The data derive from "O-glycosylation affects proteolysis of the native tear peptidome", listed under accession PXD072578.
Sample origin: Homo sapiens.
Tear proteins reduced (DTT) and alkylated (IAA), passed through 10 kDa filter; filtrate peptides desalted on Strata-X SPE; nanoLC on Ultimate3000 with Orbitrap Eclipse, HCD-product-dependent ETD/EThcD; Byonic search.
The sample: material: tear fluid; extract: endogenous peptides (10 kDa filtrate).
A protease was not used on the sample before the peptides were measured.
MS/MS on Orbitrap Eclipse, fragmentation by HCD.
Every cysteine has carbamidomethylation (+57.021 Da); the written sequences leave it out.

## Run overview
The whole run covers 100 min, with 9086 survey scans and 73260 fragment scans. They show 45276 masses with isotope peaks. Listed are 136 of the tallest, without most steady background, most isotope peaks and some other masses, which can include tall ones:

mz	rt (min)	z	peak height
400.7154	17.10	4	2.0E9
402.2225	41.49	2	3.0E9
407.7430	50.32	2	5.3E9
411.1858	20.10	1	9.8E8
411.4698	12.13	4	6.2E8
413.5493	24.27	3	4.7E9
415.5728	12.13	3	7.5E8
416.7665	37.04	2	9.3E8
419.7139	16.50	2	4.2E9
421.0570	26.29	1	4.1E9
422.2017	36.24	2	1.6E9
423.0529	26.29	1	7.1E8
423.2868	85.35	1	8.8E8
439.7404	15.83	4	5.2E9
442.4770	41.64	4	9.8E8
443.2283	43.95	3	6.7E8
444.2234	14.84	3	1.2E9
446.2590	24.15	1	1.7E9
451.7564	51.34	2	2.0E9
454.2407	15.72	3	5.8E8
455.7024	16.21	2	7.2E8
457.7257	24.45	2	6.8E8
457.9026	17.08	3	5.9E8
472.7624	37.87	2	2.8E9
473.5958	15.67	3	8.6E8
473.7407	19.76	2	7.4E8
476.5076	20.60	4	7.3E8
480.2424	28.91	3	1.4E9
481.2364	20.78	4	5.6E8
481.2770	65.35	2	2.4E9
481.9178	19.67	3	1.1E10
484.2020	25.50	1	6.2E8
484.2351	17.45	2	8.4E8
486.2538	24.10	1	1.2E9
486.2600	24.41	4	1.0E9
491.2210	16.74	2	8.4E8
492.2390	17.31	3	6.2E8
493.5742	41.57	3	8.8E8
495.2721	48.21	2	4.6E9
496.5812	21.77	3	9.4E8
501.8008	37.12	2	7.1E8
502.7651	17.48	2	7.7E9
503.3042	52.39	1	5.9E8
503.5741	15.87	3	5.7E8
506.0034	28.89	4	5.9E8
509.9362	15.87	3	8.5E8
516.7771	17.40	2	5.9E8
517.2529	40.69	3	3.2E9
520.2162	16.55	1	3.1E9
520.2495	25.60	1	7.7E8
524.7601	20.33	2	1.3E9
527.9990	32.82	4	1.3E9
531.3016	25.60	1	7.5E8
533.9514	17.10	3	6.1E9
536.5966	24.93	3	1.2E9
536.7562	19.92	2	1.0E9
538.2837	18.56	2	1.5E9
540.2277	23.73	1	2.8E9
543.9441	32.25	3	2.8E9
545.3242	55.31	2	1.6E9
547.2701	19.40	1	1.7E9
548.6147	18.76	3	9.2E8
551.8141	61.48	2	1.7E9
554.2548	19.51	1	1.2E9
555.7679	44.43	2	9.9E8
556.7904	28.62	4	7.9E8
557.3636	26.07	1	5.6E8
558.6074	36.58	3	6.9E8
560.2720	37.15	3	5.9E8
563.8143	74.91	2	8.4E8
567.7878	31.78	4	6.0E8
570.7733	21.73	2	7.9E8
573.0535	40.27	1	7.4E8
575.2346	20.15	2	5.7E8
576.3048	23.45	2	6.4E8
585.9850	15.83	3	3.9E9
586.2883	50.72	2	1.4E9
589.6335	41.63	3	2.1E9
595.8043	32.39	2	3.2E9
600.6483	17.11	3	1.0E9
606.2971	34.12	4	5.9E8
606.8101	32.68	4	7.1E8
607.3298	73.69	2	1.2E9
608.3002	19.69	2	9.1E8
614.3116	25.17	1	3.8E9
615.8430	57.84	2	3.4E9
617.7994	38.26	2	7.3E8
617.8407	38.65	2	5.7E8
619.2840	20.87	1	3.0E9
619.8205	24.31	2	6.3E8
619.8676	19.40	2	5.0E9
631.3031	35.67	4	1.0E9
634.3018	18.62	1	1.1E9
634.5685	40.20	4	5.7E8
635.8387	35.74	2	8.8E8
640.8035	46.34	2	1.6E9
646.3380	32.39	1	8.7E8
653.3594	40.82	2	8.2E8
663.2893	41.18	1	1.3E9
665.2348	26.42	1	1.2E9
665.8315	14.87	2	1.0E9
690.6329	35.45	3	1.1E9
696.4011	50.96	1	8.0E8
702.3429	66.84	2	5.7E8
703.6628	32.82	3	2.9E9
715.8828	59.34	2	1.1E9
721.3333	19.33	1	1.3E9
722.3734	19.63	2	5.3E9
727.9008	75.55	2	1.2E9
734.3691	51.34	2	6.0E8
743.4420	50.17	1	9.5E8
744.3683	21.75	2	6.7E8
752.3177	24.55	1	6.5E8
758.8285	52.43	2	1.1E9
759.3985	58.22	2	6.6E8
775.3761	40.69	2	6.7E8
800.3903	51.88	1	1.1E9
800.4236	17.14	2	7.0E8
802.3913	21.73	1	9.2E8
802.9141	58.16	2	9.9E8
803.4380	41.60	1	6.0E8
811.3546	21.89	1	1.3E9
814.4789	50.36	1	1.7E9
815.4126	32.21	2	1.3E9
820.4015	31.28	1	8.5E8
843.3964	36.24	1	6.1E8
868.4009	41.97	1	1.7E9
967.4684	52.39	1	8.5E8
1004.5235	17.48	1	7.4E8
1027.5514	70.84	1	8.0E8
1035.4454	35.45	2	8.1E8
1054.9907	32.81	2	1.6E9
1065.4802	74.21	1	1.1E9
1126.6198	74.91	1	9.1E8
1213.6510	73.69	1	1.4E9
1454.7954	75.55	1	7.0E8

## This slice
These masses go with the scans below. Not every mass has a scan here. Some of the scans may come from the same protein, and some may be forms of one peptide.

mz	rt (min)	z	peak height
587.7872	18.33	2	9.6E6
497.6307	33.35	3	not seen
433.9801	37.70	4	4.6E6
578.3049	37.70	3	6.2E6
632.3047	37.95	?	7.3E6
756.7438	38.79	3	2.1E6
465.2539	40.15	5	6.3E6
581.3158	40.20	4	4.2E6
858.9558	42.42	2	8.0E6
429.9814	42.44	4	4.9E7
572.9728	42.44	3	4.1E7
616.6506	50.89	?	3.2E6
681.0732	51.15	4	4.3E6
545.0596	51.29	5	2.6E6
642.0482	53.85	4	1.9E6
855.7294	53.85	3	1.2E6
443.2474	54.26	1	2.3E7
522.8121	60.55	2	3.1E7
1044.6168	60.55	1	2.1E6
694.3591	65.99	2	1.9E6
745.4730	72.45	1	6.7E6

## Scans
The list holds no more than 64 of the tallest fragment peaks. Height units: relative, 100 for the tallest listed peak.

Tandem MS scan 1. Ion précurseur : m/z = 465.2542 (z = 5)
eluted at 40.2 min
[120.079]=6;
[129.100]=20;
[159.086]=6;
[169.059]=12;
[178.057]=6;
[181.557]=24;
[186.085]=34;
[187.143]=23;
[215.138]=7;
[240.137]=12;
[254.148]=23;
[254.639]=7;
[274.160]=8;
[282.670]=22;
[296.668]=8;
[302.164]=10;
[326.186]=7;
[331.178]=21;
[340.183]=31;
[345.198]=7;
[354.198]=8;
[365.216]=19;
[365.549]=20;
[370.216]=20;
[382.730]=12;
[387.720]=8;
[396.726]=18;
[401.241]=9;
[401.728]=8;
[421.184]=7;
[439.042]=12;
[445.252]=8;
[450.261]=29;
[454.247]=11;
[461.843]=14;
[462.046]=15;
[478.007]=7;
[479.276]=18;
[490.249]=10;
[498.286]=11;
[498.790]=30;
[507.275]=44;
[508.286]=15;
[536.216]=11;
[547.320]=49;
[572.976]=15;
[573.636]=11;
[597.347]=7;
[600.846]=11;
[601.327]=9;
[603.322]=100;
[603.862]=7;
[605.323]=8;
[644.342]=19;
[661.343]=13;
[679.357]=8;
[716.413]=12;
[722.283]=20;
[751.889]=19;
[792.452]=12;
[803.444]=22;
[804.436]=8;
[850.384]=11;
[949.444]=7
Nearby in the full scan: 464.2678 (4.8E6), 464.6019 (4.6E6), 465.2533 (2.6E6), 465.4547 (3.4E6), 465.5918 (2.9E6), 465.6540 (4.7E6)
Peaks accounted for: 421.184 -> y_3 | 536.216 -> y_4 | 722.283 -> y_5 | 850.384 -> y_6 | 949.444 -> y_7 | 644.342 -> y_10++ | 751.889 -> y_12++ | 572.976 -> y_14+++ | 370.216 -> b_3 | 507.275 -> b_4 | 354.198 -> b_6++ | 274.160 -> b_7+++ | 454.247 -> b_8++ | 120.079 -> b_2-NH3++ | 490.249 -> b_4-NH3 | 345.198 -> b_6-H2O++ | 803.444 -> b_7-NH3 | 401.728 -> b_7-H2O++ | 445.252 -> b_8-H2O++ | 792.452 -> b_14-NH3++ | 461.843 -> prec-NH3^5 | 462.046 -> prec-NH3^5 M+1
Candidates:
1. RVNHVTLSQPKIVKWDRDM (99%)

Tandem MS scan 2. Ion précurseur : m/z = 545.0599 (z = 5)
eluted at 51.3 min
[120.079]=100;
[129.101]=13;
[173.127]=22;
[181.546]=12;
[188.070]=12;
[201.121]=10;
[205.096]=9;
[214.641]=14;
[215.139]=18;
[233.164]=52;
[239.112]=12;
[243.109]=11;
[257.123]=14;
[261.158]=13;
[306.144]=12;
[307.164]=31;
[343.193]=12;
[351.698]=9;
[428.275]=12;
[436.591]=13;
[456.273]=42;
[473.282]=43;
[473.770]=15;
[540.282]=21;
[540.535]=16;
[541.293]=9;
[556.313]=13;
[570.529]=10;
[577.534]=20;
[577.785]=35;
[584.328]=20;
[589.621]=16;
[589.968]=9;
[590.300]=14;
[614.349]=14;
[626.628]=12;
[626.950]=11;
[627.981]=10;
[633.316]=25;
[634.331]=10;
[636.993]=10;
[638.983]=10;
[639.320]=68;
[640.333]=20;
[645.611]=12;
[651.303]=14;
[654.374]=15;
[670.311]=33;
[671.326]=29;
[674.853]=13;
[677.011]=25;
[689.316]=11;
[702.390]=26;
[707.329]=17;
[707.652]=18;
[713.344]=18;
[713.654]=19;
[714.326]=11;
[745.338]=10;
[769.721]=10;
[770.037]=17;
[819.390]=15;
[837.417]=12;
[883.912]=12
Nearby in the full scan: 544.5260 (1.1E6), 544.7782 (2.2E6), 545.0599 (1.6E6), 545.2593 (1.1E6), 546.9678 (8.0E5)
Peaks accounted for: 674.853 -> y_10++ | 819.390 -> y_12++ | 883.912 -> y_13++ | 651.303 -> y_15+++ | 670.311 -> y_16+++ | 343.193 -> b_2 | 456.273 -> b_3 | 584.328 -> b_4 | 428.275 -> a_3 | 243.109 -> internal GGQ | 120.079 -> imm(F)
Candidates:
1. RWLQEGGQECECKDWFLRAPR (90%)

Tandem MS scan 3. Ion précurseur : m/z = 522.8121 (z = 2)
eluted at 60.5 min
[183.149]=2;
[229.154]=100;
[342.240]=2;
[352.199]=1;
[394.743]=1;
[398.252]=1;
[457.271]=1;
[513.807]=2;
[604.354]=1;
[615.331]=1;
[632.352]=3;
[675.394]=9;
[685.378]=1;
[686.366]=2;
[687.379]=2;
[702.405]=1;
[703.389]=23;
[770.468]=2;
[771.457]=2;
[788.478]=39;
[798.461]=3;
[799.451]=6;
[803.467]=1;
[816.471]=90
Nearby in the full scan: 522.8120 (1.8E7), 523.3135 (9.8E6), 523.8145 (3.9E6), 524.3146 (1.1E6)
Peaks accounted for: 229.154 -> y_2 | 342.240 -> y_3 | 803.467 -> y_7 | 398.252 -> b_3 | 632.352 -> b_5 | 703.389 -> b_6 | 352.199 -> b_6++ | 816.471 -> b_7 | 457.271 -> b_8++ | 615.331 -> b_5-NH3 | 685.378 -> b_6-H2O | 686.366 -> b_6-NH3 | 798.461 -> b_7-H2O | 799.451 -> b_7-NH3 | 604.354 -> a_5 | 675.394 -> a_6 | 788.478 -> a_7 | 513.807 -> prec-H2O++
Candidates:
1. QLRSFALPL (99%)

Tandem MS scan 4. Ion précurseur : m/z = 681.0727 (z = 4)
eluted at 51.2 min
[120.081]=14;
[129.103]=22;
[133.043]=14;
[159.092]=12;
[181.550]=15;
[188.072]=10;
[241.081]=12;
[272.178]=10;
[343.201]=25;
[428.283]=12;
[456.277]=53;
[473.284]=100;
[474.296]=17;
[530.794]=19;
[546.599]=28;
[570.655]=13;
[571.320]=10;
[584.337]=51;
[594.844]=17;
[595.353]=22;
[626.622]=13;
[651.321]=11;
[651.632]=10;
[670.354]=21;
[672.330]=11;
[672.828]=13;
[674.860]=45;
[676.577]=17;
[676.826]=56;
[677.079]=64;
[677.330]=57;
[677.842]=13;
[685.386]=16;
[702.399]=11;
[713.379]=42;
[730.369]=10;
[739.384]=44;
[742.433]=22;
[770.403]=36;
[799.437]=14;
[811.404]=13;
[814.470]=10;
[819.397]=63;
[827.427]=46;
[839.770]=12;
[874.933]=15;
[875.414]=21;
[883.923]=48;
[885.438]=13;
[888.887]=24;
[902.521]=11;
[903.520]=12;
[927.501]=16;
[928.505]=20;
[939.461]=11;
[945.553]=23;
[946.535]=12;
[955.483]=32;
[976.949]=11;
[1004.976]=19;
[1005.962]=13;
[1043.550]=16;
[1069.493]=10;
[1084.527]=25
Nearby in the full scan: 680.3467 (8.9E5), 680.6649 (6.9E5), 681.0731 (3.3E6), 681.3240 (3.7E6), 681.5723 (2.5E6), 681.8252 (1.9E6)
Same neutral mass as scan 2, in a different charge state and at about the same time. Shared peaks include that scan's b_3, b_4, y_10++, y_12++ and y_13++.
Peaks accounted for: 272.178 -> y_2 | 945.553 -> y_7 | 473.284 -> y_7++ | 530.794 -> y_8++ | 594.844 -> y_9++ | 674.860 -> y_10++ | 739.384 -> y_11++ | 819.397 -> y_12++ | 546.599 -> y_12+++ | 883.923 -> y_13++ | 1004.976 -> y_16++ | 1069.493 -> y_17++ | 456.277 -> b_3 | 584.337 -> b_4 | 713.379 -> b_5 | 770.403 -> b_6 | 827.427 -> b_7 | 955.483 -> b_8 | 1084.527 -> b_9 | 888.887 -> b_14++ | 1043.550 -> y_8-NH3 | 730.369 -> y_11-H2O++ | 875.414 -> y_13-NH3++ | 428.283 -> a_3 | 685.386 -> a_5 | 676.577 -> prec-H2O++++ | 676.826 -> prec-NH3++++ | 120.081 -> imm(F) | 133.043 -> imm(C(cam)) | 159.092 -> imm(W) | 677.079 -> prec-NH3++++ M+1 | 677.330 -> prec-NH3++++ M+2
Candidates:
1. RWLQEGGQECECKDWFLRAPR (99%)

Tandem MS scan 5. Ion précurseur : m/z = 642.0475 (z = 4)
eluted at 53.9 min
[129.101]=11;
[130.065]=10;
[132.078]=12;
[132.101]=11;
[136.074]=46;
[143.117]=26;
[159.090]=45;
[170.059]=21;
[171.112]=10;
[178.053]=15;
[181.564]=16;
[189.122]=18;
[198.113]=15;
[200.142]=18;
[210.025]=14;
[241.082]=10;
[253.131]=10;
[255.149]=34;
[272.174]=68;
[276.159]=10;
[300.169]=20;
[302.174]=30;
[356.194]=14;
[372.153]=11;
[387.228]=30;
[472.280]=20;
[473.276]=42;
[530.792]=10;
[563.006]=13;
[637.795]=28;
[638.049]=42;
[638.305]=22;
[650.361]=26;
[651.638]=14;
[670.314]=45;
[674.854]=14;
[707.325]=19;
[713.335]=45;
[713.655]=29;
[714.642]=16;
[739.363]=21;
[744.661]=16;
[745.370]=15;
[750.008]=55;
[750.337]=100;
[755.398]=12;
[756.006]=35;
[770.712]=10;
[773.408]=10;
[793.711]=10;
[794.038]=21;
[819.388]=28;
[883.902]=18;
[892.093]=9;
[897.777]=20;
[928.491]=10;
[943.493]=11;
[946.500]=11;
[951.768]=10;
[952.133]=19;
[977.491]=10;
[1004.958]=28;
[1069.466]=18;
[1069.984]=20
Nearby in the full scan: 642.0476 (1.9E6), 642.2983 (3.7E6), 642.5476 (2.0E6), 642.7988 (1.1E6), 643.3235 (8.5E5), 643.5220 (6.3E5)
Compared with scan 4, the neutral mass is about 156.10 Da lighter. Shared peaks include scan 4's y_2, y_7++, y_8++, y_10++, y_12++ and y_16++. Moved by the same mass: that scan's b_3 to 300.169 (b_2 here).
Peaks accounted for: 272.174 -> y_2 | 473.276 -> y_7++ | 530.792 -> y_8++ | 674.854 -> y_10++ | 739.363 -> y_11++ | 819.388 -> y_12++ | 883.902 -> y_13++ | 1004.958 -> y_16++ | 670.314 -> y_16+++ | 1069.466 -> y_17++ | 713.335 -> y_17+++ | 756.006 -> y_18+++ | 793.711 -> y_19+++ | 300.169 -> b_2 | 255.149 -> y_2-NH3 | 637.795 -> prec-NH3++++ | 372.153 -> internal QEGG | 159.090 -> imm(W) | 638.049 -> prec-NH3++++ M+1 | 638.305 -> prec-NH3++++ M+2
Candidates:
1. WLQEGGQECECKDWFLRAPR (99%)

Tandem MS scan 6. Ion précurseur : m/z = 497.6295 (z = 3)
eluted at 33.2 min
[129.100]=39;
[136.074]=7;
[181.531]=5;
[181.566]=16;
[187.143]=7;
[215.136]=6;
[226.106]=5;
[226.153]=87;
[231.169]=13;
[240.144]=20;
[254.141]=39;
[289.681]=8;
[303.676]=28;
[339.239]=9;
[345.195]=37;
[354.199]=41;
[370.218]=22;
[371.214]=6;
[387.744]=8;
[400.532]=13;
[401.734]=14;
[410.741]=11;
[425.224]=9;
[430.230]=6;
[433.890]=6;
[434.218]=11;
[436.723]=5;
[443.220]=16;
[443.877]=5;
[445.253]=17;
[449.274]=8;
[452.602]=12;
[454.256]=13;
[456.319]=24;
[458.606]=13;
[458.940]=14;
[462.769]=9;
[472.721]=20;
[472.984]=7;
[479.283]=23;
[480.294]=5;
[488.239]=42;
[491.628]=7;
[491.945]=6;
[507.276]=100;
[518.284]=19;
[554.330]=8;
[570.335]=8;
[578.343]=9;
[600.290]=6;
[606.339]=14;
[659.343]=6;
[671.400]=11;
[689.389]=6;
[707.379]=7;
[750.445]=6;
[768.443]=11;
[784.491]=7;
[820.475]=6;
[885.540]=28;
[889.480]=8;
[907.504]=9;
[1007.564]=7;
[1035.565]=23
Against scan 1, this peptide measures about 831.37 Da lighter. The peaks in common include that scan's b_3, b_4, b_6++ and b_8++.
Peaks accounted for: 231.169 -> y_2 | 456.319 -> y_4 | 671.400 -> y_6 | 784.491 -> y_7 | 885.540 -> y_8 | 370.218 -> b_3 | 507.276 -> b_4 | 254.141 -> b_4++ | 606.339 -> b_5 | 303.676 -> b_5++ | 354.199 -> b_6++ | 820.475 -> b_7 | 410.741 -> b_7++ | 907.504 -> b_8 | 454.256 -> b_8++ | 1035.565 -> b_9 | 518.284 -> b_9++ | 689.389 -> b_6-H2O | 345.195 -> b_6-H2O++ | 401.734 -> b_7-H2O++ | 445.253 -> b_8-H2O++ | 479.283 -> a_4 | 1007.564 -> a_9 | 491.628 -> prec-H2O+++ | 187.143 -> internal TL-CO | 215.136 -> internal TL | 226.153 -> internal PK | 339.239 -> internal PKI | 430.230 -> internal TLSQ
Candidates:
1. RVNHVTLSQPKIV (99%)

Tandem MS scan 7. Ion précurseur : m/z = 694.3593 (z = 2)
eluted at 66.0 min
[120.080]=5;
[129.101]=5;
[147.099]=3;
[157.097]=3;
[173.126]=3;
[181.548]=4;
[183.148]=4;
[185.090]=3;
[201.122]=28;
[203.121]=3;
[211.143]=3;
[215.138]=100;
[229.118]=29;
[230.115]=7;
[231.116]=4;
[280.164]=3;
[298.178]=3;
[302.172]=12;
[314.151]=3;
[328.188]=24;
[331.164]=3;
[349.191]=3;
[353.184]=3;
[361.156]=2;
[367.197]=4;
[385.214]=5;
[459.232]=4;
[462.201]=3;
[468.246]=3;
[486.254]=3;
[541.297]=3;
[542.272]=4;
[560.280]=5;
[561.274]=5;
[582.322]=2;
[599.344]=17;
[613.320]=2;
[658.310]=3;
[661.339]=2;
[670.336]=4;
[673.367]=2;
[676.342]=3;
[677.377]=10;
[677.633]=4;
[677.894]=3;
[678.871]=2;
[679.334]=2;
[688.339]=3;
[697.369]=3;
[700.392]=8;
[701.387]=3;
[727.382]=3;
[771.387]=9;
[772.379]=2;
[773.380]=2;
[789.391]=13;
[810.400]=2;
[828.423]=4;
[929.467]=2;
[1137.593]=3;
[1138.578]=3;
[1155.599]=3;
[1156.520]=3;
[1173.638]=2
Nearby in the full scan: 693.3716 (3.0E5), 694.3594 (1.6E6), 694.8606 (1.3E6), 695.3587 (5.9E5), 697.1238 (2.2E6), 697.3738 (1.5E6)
Peaks accounted for: 215.138 -> y_2 | 302.172 -> y_3 | 599.344 -> y_6 | 700.392 -> y_7 | 229.118 -> b_2 | 328.188 -> b_3 | 459.232 -> b_4 | 560.280 -> b_5 | 688.339 -> b_6 | 789.391 -> b_7 | 542.272 -> b_5-H2O | 670.336 -> b_6-H2O | 771.387 -> b_7-H2O | 1155.599 -> b_11-H2O | 201.122 -> a_2 | 203.121 -> internal VM-CO | 230.115 -> internal TQ | 231.116 -> internal VM | 298.178 -> internal PLS | 331.164 -> internal TQT | 361.156 -> internal MTQ | 462.201 -> internal MTQT
Candidates:
1. DIVMTQTPLSSPV (99%)

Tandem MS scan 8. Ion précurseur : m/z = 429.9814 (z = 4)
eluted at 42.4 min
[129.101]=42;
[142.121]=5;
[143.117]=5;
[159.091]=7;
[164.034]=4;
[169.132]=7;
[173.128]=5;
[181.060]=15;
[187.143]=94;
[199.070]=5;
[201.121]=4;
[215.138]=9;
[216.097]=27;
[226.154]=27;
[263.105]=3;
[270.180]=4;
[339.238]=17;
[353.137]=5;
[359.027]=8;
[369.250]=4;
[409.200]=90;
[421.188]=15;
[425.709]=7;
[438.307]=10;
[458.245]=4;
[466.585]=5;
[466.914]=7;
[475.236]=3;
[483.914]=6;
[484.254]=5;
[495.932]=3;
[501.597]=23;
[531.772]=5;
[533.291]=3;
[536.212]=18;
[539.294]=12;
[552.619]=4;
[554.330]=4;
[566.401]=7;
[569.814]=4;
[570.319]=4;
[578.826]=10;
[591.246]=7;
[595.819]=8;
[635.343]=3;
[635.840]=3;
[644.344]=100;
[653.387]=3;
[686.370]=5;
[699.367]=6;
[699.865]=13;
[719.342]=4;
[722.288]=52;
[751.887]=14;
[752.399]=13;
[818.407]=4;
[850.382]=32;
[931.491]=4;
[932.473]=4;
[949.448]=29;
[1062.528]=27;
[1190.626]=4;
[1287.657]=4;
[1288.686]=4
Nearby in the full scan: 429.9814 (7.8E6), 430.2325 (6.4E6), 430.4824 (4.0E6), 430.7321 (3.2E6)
Against scan 1, this peptide measures about 605.34 Da lighter. The peaks in common include scan 1's y_3, y_4, y_5, y_6, y_7, y_10++ and y_12++.
Peaks accounted for: 421.188 -> y_3 | 536.212 -> y_4 | 722.288 -> y_5 | 850.382 -> y_6 | 949.448 -> y_7 | 475.236 -> y_7++ | 1062.528 -> y_8 | 531.772 -> y_8++ | 1190.626 -> y_9 | 595.819 -> y_9++ | 644.344 -> y_10++ | 751.887 -> y_12++ | 501.597 -> y_12+++ | 539.294 -> y_13+++ | 215.138 -> b_2 | 353.137 -> y_5-NH3++ | 635.343 -> y_10-H2O++ | 635.840 -> y_10-NH3++ | 699.367 -> y_11-H2O++ | 699.865 -> y_11-NH3++ | 187.143 -> a_2 | 173.128 -> internal LS-CO | 201.121 -> internal LS | 216.097 -> internal SQ | 226.154 -> internal PK | 339.238 -> internal PKI | 438.307 -> internal PKIV | 566.401 -> internal PKIVK | 159.091 -> imm(W)
Candidates:
1. TLSQPKIVKWDRDM (99%)

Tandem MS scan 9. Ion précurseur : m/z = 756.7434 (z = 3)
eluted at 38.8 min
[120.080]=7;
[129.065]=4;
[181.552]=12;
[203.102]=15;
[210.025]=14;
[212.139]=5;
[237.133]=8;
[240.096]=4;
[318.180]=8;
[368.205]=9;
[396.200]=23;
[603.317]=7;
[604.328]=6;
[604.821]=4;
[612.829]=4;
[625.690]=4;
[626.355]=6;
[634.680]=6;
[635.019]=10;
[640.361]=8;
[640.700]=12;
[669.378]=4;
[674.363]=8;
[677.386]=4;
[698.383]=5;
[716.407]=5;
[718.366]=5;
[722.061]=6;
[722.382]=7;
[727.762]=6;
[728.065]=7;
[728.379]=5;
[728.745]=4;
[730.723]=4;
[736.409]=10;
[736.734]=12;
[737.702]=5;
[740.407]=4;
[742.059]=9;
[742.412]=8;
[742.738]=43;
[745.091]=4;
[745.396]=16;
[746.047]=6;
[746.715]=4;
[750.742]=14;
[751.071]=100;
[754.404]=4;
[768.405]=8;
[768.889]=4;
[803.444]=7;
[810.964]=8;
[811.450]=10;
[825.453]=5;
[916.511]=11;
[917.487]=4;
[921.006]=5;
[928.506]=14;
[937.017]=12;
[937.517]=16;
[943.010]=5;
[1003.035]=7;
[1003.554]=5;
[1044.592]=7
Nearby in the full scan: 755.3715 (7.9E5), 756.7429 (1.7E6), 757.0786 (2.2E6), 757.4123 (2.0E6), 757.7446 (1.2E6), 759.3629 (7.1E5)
Peaks accounted for: none made
Candidates: no confident match

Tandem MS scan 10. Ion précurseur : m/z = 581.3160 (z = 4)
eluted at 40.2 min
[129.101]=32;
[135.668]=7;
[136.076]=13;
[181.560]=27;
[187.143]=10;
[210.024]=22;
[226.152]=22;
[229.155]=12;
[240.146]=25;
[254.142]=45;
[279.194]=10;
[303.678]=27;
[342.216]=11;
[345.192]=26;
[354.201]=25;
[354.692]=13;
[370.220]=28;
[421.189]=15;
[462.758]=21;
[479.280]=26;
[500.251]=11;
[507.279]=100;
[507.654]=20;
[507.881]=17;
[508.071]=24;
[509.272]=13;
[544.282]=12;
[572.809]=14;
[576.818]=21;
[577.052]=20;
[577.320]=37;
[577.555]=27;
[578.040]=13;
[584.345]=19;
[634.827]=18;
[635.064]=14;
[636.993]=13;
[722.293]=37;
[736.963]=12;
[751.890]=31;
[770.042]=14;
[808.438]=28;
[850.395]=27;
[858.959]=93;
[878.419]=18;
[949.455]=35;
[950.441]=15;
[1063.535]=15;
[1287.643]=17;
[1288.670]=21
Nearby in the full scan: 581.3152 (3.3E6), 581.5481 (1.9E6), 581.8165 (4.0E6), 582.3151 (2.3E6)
The same neutral mass as scan 1, at another charge and at about the same time. Shared peaks include that scan's b_3, b_4, b_6++, y_3, y_5, y_6, y_7 and y_12++.
Peaks accounted for: 421.189 -> y_3 | 722.293 -> y_5 | 850.395 -> y_6 | 949.455 -> y_7 | 751.890 -> y_12++ | 808.438 -> y_13++ | 858.959 -> y_14++ | 370.220 -> b_3 | 507.279 -> b_4 | 254.142 -> b_4++ | 303.678 -> b_5++ | 354.201 -> b_6++ | 345.192 -> b_6-H2O++ | 576.818 -> prec-H2O++++
Candidates:
1. RVNHVTLSQPKIVKWDRDM (99%)

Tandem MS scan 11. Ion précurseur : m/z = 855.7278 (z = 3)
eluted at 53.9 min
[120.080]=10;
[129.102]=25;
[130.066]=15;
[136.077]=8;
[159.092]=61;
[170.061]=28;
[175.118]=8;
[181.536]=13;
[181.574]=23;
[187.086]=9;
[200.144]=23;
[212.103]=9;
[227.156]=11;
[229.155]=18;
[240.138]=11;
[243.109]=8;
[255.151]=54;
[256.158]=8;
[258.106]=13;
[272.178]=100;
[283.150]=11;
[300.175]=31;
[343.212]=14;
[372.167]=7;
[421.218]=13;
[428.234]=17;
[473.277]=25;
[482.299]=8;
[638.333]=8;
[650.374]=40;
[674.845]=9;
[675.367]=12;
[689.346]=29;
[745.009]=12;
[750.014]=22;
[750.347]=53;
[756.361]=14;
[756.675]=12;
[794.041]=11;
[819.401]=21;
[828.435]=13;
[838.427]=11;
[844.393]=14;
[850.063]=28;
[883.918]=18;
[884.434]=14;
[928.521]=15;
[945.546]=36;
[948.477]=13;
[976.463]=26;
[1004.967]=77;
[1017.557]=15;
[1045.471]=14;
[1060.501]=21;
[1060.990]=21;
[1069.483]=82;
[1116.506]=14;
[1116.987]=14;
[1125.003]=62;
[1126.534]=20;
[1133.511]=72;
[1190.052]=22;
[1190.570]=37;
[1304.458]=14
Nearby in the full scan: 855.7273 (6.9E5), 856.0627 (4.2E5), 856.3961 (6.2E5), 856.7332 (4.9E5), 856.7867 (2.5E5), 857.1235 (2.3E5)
Same neutral mass as scan 5, at another charge and at about the same time. The peaks in common include scan 5's b_2, y_7++, y_10++, y_12++, y_13++, y_16++ and y_17++.
Peaks accounted for: 175.118 -> y_1 | 343.212 -> y_3 | 945.546 -> y_7 | 473.277 -> y_7++ | 674.845 -> y_10++ | 819.401 -> y_12++ | 883.918 -> y_13++ | 976.463 -> y_15++ | 1004.967 -> y_16++ | 1069.483 -> y_17++ | 1133.511 -> y_18++ | 1190.052 -> y_19++ | 300.175 -> b_2 | 428.234 -> b_3 | 255.151 -> y_2-NH3 | 928.521 -> y_7-NH3 | 1060.501 -> y_17-H2O++ | 1060.990 -> y_17-NH3++ | 1125.003 -> y_18-NH3++ | 272.178 -> a_2 | 850.063 -> prec-NH3+++ | 243.109 -> internal GGQ | 120.080 -> imm(F) | 159.092 -> imm(W)
Candidates:
1. WLQEGGQECECKDWFLRAPR (99%)

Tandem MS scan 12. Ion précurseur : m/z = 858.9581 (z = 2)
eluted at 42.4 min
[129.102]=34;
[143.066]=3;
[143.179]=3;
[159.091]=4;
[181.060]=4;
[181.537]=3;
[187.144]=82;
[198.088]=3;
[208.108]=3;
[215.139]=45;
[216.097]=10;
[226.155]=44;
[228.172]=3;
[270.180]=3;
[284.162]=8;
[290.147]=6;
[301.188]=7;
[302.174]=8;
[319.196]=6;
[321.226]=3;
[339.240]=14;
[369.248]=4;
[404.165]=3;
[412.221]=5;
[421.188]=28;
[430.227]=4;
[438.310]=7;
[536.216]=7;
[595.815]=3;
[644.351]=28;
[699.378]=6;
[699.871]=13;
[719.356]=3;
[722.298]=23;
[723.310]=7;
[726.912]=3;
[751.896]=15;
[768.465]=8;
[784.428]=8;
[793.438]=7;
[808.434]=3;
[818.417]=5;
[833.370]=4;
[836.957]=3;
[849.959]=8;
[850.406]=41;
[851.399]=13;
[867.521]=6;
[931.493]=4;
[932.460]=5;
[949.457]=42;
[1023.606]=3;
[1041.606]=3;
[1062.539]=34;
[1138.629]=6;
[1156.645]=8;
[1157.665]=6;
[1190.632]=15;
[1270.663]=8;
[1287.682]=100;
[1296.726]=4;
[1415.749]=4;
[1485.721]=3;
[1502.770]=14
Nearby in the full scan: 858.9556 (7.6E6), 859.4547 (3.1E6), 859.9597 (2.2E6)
The same neutral mass as scan 8, at another charge and at about the same time. The peaks in common include scan 8's y_4, y_5, y_7, y_8, y_9, y_9++, y_10++ and y_12++.
Peaks accounted for: 421.188 -> y_3 | 536.216 -> y_4 | 722.298 -> y_5 | 949.457 -> y_7 | 1062.539 -> y_8 | 1190.632 -> y_9 | 595.815 -> y_9++ | 1287.682 -> y_10 | 644.351 -> y_10++ | 1415.749 -> y_11 | 1502.770 -> y_12 | 751.896 -> y_12++ | 808.434 -> y_13++ | 215.139 -> b_2 | 302.174 -> b_3 | 430.227 -> b_4 | 768.465 -> b_7 | 867.521 -> b_8 | 1296.726 -> b_11 | 726.912 -> b_12++ | 784.428 -> b_13++ | 404.165 -> y_3-NH3 | 833.370 -> y_6-NH3 | 1270.663 -> y_10-NH3 | 699.378 -> y_11-H2O++ | 699.871 -> y_11-NH3++ | 284.162 -> b_3-H2O | 412.221 -> b_4-H2O | 187.144 -> a_2 | 849.959 -> prec-H2O++ | 198.088 -> internal SQ-H2O | 216.097 -> internal SQ | 226.155 -> internal PK | 228.172 -> internal VK | 339.240 -> internal PKI | 438.310 -> internal PKIV | 159.091 -> imm(W)
Candidates:
1. TLSQPKIVKWDRDM (99%)

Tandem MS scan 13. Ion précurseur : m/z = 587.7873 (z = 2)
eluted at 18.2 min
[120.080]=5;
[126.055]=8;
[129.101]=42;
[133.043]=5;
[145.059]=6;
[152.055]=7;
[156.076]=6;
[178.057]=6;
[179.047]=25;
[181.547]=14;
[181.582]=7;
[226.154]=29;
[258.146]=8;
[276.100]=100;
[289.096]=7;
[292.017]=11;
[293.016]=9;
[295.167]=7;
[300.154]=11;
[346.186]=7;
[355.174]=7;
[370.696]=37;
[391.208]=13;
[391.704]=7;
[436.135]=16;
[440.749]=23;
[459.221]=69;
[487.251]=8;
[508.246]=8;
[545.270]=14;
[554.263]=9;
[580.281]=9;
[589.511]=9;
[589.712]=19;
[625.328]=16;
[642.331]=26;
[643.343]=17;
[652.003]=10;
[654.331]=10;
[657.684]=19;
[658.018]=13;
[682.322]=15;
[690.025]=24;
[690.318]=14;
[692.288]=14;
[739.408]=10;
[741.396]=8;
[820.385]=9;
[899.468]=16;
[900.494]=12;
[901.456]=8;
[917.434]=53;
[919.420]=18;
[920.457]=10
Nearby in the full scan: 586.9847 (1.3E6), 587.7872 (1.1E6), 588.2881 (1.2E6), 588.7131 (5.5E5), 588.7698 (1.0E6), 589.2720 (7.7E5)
Peaks accounted for: 179.047 -> y_1 | 276.100 -> y_2 | 436.135 -> y_3 | 692.288 -> y_5 | 820.385 -> y_6 | 917.434 -> y_7 | 459.221 -> y_7++ | 145.059 -> b_2 | 258.146 -> b_3 | 899.468 -> b_8 | 133.043 -> imm(C(cam))
Candidates:
1. SGLPKKQCPC (99%)

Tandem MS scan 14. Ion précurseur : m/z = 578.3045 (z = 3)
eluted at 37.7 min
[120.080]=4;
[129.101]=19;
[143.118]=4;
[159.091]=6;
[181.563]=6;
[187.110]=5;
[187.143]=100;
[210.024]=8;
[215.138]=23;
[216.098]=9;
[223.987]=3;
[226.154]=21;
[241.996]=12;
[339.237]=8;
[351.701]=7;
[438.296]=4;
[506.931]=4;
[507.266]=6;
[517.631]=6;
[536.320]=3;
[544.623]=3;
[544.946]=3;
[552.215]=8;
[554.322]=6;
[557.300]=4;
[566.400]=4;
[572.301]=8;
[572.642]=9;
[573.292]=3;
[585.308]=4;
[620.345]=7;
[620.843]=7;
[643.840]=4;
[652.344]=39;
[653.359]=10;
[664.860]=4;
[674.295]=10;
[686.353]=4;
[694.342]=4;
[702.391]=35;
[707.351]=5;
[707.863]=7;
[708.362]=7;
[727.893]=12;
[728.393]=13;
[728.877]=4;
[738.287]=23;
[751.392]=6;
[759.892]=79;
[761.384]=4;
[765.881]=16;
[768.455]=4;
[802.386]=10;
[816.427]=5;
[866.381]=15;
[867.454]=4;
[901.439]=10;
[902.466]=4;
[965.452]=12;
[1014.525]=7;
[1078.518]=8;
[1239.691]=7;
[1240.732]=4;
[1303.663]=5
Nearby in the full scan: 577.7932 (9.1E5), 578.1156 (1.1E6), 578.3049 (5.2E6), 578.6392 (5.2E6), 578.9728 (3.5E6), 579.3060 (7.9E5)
Compared with scan 12, this peptide measures about 15.99 Da heavier. The peaks in common include scan 12's b_2 and b_7. Shifted by that mass: that scan's y_4 to 552.215, y_5 to 738.287, y_7 to 965.452, y_8 to 1078.518, y_10 to 1303.663.
Peaks accounted for: 552.215 -> y_4 | 738.287 -> y_5 | 866.381 -> y_6 | 965.452 -> y_7 | 1078.518 -> y_8 | 1303.663 -> y_10 | 652.344 -> y_10++ | 759.892 -> y_12++ | 506.931 -> y_12+++ | 816.427 -> y_13++ | 544.623 -> y_13+++ | 215.138 -> b_2 | 768.455 -> b_7 | 802.386 -> y_6-CH4SO | 1239.691 -> y_10-CH4SO | 620.345 -> y_10-CH4SO++ | 643.840 -> y_10-NH3++ | 707.863 -> y_11-NH3++ | 727.893 -> y_12-CH4SO++ | 751.392 -> y_12-NH3++ | 187.143 -> a_2 | 572.301 -> prec-H2O+++ | 572.642 -> prec-NH3+++ | 216.098 -> internal SQ | 226.154 -> internal PK | 339.237 -> internal PKI | 566.400 -> internal PKIVK | 159.091 -> imm(W) | 507.266 -> y_12+++ M+1 | 620.843 -> y_10-CH4SO++ M+1 | 708.362 -> y_11-NH3++ M+1 | 728.393 -> y_12-CH4SO++ M+1
Candidates:
1. TLSQPKIVKWDRDM[Oxidation] (98%)

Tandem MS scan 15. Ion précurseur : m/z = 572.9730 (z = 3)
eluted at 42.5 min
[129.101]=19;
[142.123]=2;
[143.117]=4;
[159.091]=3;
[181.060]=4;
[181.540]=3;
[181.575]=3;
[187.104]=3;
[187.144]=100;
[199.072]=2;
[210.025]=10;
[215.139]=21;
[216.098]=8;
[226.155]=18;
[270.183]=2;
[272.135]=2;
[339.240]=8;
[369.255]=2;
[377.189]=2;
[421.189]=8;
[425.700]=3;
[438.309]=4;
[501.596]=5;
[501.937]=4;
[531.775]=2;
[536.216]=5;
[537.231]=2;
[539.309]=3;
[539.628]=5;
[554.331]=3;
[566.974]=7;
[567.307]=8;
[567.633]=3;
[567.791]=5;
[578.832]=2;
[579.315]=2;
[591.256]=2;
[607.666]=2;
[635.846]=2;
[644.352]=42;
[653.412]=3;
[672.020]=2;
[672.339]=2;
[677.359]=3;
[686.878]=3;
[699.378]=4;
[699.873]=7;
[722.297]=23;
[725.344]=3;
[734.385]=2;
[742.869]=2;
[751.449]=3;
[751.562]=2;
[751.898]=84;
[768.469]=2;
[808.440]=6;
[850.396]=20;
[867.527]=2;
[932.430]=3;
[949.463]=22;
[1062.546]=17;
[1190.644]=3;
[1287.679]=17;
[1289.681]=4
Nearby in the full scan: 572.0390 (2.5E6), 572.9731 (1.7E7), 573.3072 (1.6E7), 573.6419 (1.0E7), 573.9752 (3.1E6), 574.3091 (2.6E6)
Same neutral mass as scan 8, at another charge and at about the same time. Recurring here: scan 8's y_5, y_6, y_7, y_8, y_8++, y_9, y_10++ and y_12++.
Peaks accounted for: 421.189 -> y_3 | 536.216 -> y_4 | 722.297 -> y_5 | 850.396 -> y_6 | 425.700 -> y_6++ | 949.463 -> y_7 | 1062.546 -> y_8 | 531.775 -> y_8++ | 1190.644 -> y_9 | 644.352 -> y_10++ | 751.898 -> y_12++ | 808.440 -> y_13++ | 215.139 -> b_2 | 768.469 -> b_7 | 867.527 -> b_8 | 932.430 -> y_7-NH3 | 699.378 -> y_11-H2O++ | 699.873 -> y_11-NH3++ | 187.144 -> a_2 | 566.974 -> prec-H2O+++ | 567.307 -> prec-NH3+++ | 216.098 -> internal SQ | 226.155 -> internal PK | 272.135 -> internal DR | 339.240 -> internal PKI | 438.309 -> internal PKIV | 159.091 -> imm(W)
Candidates:
1. TLSQPKIVKWDRDM (99%)

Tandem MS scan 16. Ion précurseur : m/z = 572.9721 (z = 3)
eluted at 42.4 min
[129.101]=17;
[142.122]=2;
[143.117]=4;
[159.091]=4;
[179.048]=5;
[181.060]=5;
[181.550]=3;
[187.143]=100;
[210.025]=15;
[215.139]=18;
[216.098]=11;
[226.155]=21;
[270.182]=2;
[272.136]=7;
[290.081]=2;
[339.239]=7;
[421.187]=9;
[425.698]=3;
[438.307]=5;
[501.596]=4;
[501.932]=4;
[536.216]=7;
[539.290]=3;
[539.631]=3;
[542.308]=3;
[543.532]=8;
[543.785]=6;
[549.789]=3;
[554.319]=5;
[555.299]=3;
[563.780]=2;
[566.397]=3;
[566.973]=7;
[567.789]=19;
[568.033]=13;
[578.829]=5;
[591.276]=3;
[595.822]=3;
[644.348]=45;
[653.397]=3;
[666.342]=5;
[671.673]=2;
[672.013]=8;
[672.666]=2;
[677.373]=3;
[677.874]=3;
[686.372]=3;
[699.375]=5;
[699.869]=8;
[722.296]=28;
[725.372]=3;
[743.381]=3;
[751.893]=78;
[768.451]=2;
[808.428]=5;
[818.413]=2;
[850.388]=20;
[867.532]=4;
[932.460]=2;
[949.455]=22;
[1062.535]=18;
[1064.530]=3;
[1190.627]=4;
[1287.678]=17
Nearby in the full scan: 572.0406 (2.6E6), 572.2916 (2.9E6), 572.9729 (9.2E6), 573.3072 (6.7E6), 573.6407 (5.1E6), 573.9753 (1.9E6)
The same neutral mass as scan 8, in a different charge state and at about the same time. The peaks in common include scan 8's y_7, y_8, y_9, y_9++, y_10++, y_12++, y_12+++ and y_13+++.
Peaks accounted for: 421.187 -> y_3 | 536.216 -> y_4 | 722.296 -> y_5 | 850.388 -> y_6 | 425.698 -> y_6++ | 949.455 -> y_7 | 1062.535 -> y_8 | 1190.627 -> y_9 | 595.822 -> y_9++ | 1287.678 -> y_10 | 644.348 -> y_10++ | 751.893 -> y_12++ | 501.596 -> y_12+++ | 808.428 -> y_13++ | 539.290 -> y_13+++ | 215.139 -> b_2 | 768.451 -> b_7 | 867.532 -> b_8 | 699.375 -> y_11-H2O++ | 699.869 -> y_11-NH3++ | 743.381 -> y_12-NH3++ | 187.143 -> a_2 | 566.973 -> prec-H2O+++ | 216.098 -> internal SQ | 226.155 -> internal PK | 272.136 -> internal DR | 339.239 -> internal PKI | 438.307 -> internal PKIV | 159.091 -> imm(W) | 501.932 -> y_12+++ M+1
Candidates:
1. TLSQPKIVKWDRDM (99%)

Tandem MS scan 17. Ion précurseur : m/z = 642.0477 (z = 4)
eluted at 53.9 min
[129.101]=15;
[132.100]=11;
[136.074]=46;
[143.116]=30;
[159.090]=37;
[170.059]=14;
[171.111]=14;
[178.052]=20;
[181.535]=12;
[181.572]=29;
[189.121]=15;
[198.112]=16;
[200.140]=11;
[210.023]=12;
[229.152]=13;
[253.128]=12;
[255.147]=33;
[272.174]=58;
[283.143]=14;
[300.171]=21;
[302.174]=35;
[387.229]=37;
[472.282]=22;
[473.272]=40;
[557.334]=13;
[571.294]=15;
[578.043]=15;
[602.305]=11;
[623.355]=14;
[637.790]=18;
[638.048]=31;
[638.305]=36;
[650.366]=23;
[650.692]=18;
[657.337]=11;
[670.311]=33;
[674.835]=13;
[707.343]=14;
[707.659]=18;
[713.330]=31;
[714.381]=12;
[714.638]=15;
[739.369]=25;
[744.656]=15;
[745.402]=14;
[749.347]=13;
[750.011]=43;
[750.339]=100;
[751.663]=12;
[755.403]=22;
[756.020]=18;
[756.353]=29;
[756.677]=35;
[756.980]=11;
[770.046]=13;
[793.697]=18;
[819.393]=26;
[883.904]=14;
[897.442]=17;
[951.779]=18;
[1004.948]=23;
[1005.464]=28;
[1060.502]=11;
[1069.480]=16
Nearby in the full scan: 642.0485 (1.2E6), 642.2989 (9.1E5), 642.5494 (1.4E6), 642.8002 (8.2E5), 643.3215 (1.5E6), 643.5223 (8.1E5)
Same neutral mass as scan 11, at another charge and at about the same time. Shared peaks include scan 11's b_2, y_7++, y_12++, y_13++, y_16++ and y_17++.
Peaks accounted for: 272.174 -> y_2 | 473.272 -> y_7++ | 739.369 -> y_11++ | 819.393 -> y_12++ | 883.904 -> y_13++ | 1004.948 -> y_16++ | 670.311 -> y_16+++ | 1069.480 -> y_17++ | 713.330 -> y_17+++ | 756.020 -> y_18+++ | 793.697 -> y_19+++ | 300.171 -> b_2 | 255.147 -> y_2-NH3 | 637.790 -> prec-NH3++++ | 159.090 -> imm(W) | 756.353 -> y_18+++ M+1
Candidates:
1. WLQEGGQECECKDWFLRAPR (90%)

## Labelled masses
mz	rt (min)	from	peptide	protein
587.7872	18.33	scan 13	SGLPKKQCPC	CXCL17
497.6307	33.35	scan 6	RVNHVTLSQPKIV	B2M
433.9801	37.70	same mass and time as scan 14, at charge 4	TLSQPKIVKWDRDM[Oxidation]	B2M
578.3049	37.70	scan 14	TLSQPKIVKWDRDM[Oxidation]	B2M
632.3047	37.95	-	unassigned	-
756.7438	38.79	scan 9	unassigned	-
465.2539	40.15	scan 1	RVNHVTLSQPKIVKWDRDM	B2M
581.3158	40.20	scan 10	RVNHVTLSQPKIVKWDRDM	B2M
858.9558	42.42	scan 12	TLSQPKIVKWDRDM	B2M
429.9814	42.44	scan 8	TLSQPKIVKWDRDM	B2M
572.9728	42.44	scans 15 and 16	TLSQPKIVKWDRDM	B2M
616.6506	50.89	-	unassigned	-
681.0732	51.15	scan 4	RWLQEGGQECECKDWFLRAPR	CXCL17
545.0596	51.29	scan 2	RWLQEGGQECECKDWFLRAPR	CXCL17
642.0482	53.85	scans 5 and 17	WLQEGGQECECKDWFLRAPR	CXCL17
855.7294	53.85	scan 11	WLQEGGQECECKDWFLRAPR	CXCL17
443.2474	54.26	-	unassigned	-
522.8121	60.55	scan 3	QLRSFALPL	CXCL17
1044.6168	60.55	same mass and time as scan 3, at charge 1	QLRSFALPL	CXCL17
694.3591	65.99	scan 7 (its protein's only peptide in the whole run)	DIVMTQTPLSSPV	IGKV2D-24 (or a close relative) (rests on one peptide)
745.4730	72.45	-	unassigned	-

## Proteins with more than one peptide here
- Scans 1, 6, 8, 10, 12, 14, 15 and 16: 3 peptides of Beta-2-microglobulin (B2M, P61769). These scans cover residues 101-119 of its 119 residues.
- Scans 2, 3, 4, 5, 11, 13 and 17: 4 peptides of C-X-C motif chemokine 17 (CXCL17, Q6UXB2). These scans cover residues 41-61, 68-77 and 111-119 of its 119 residues.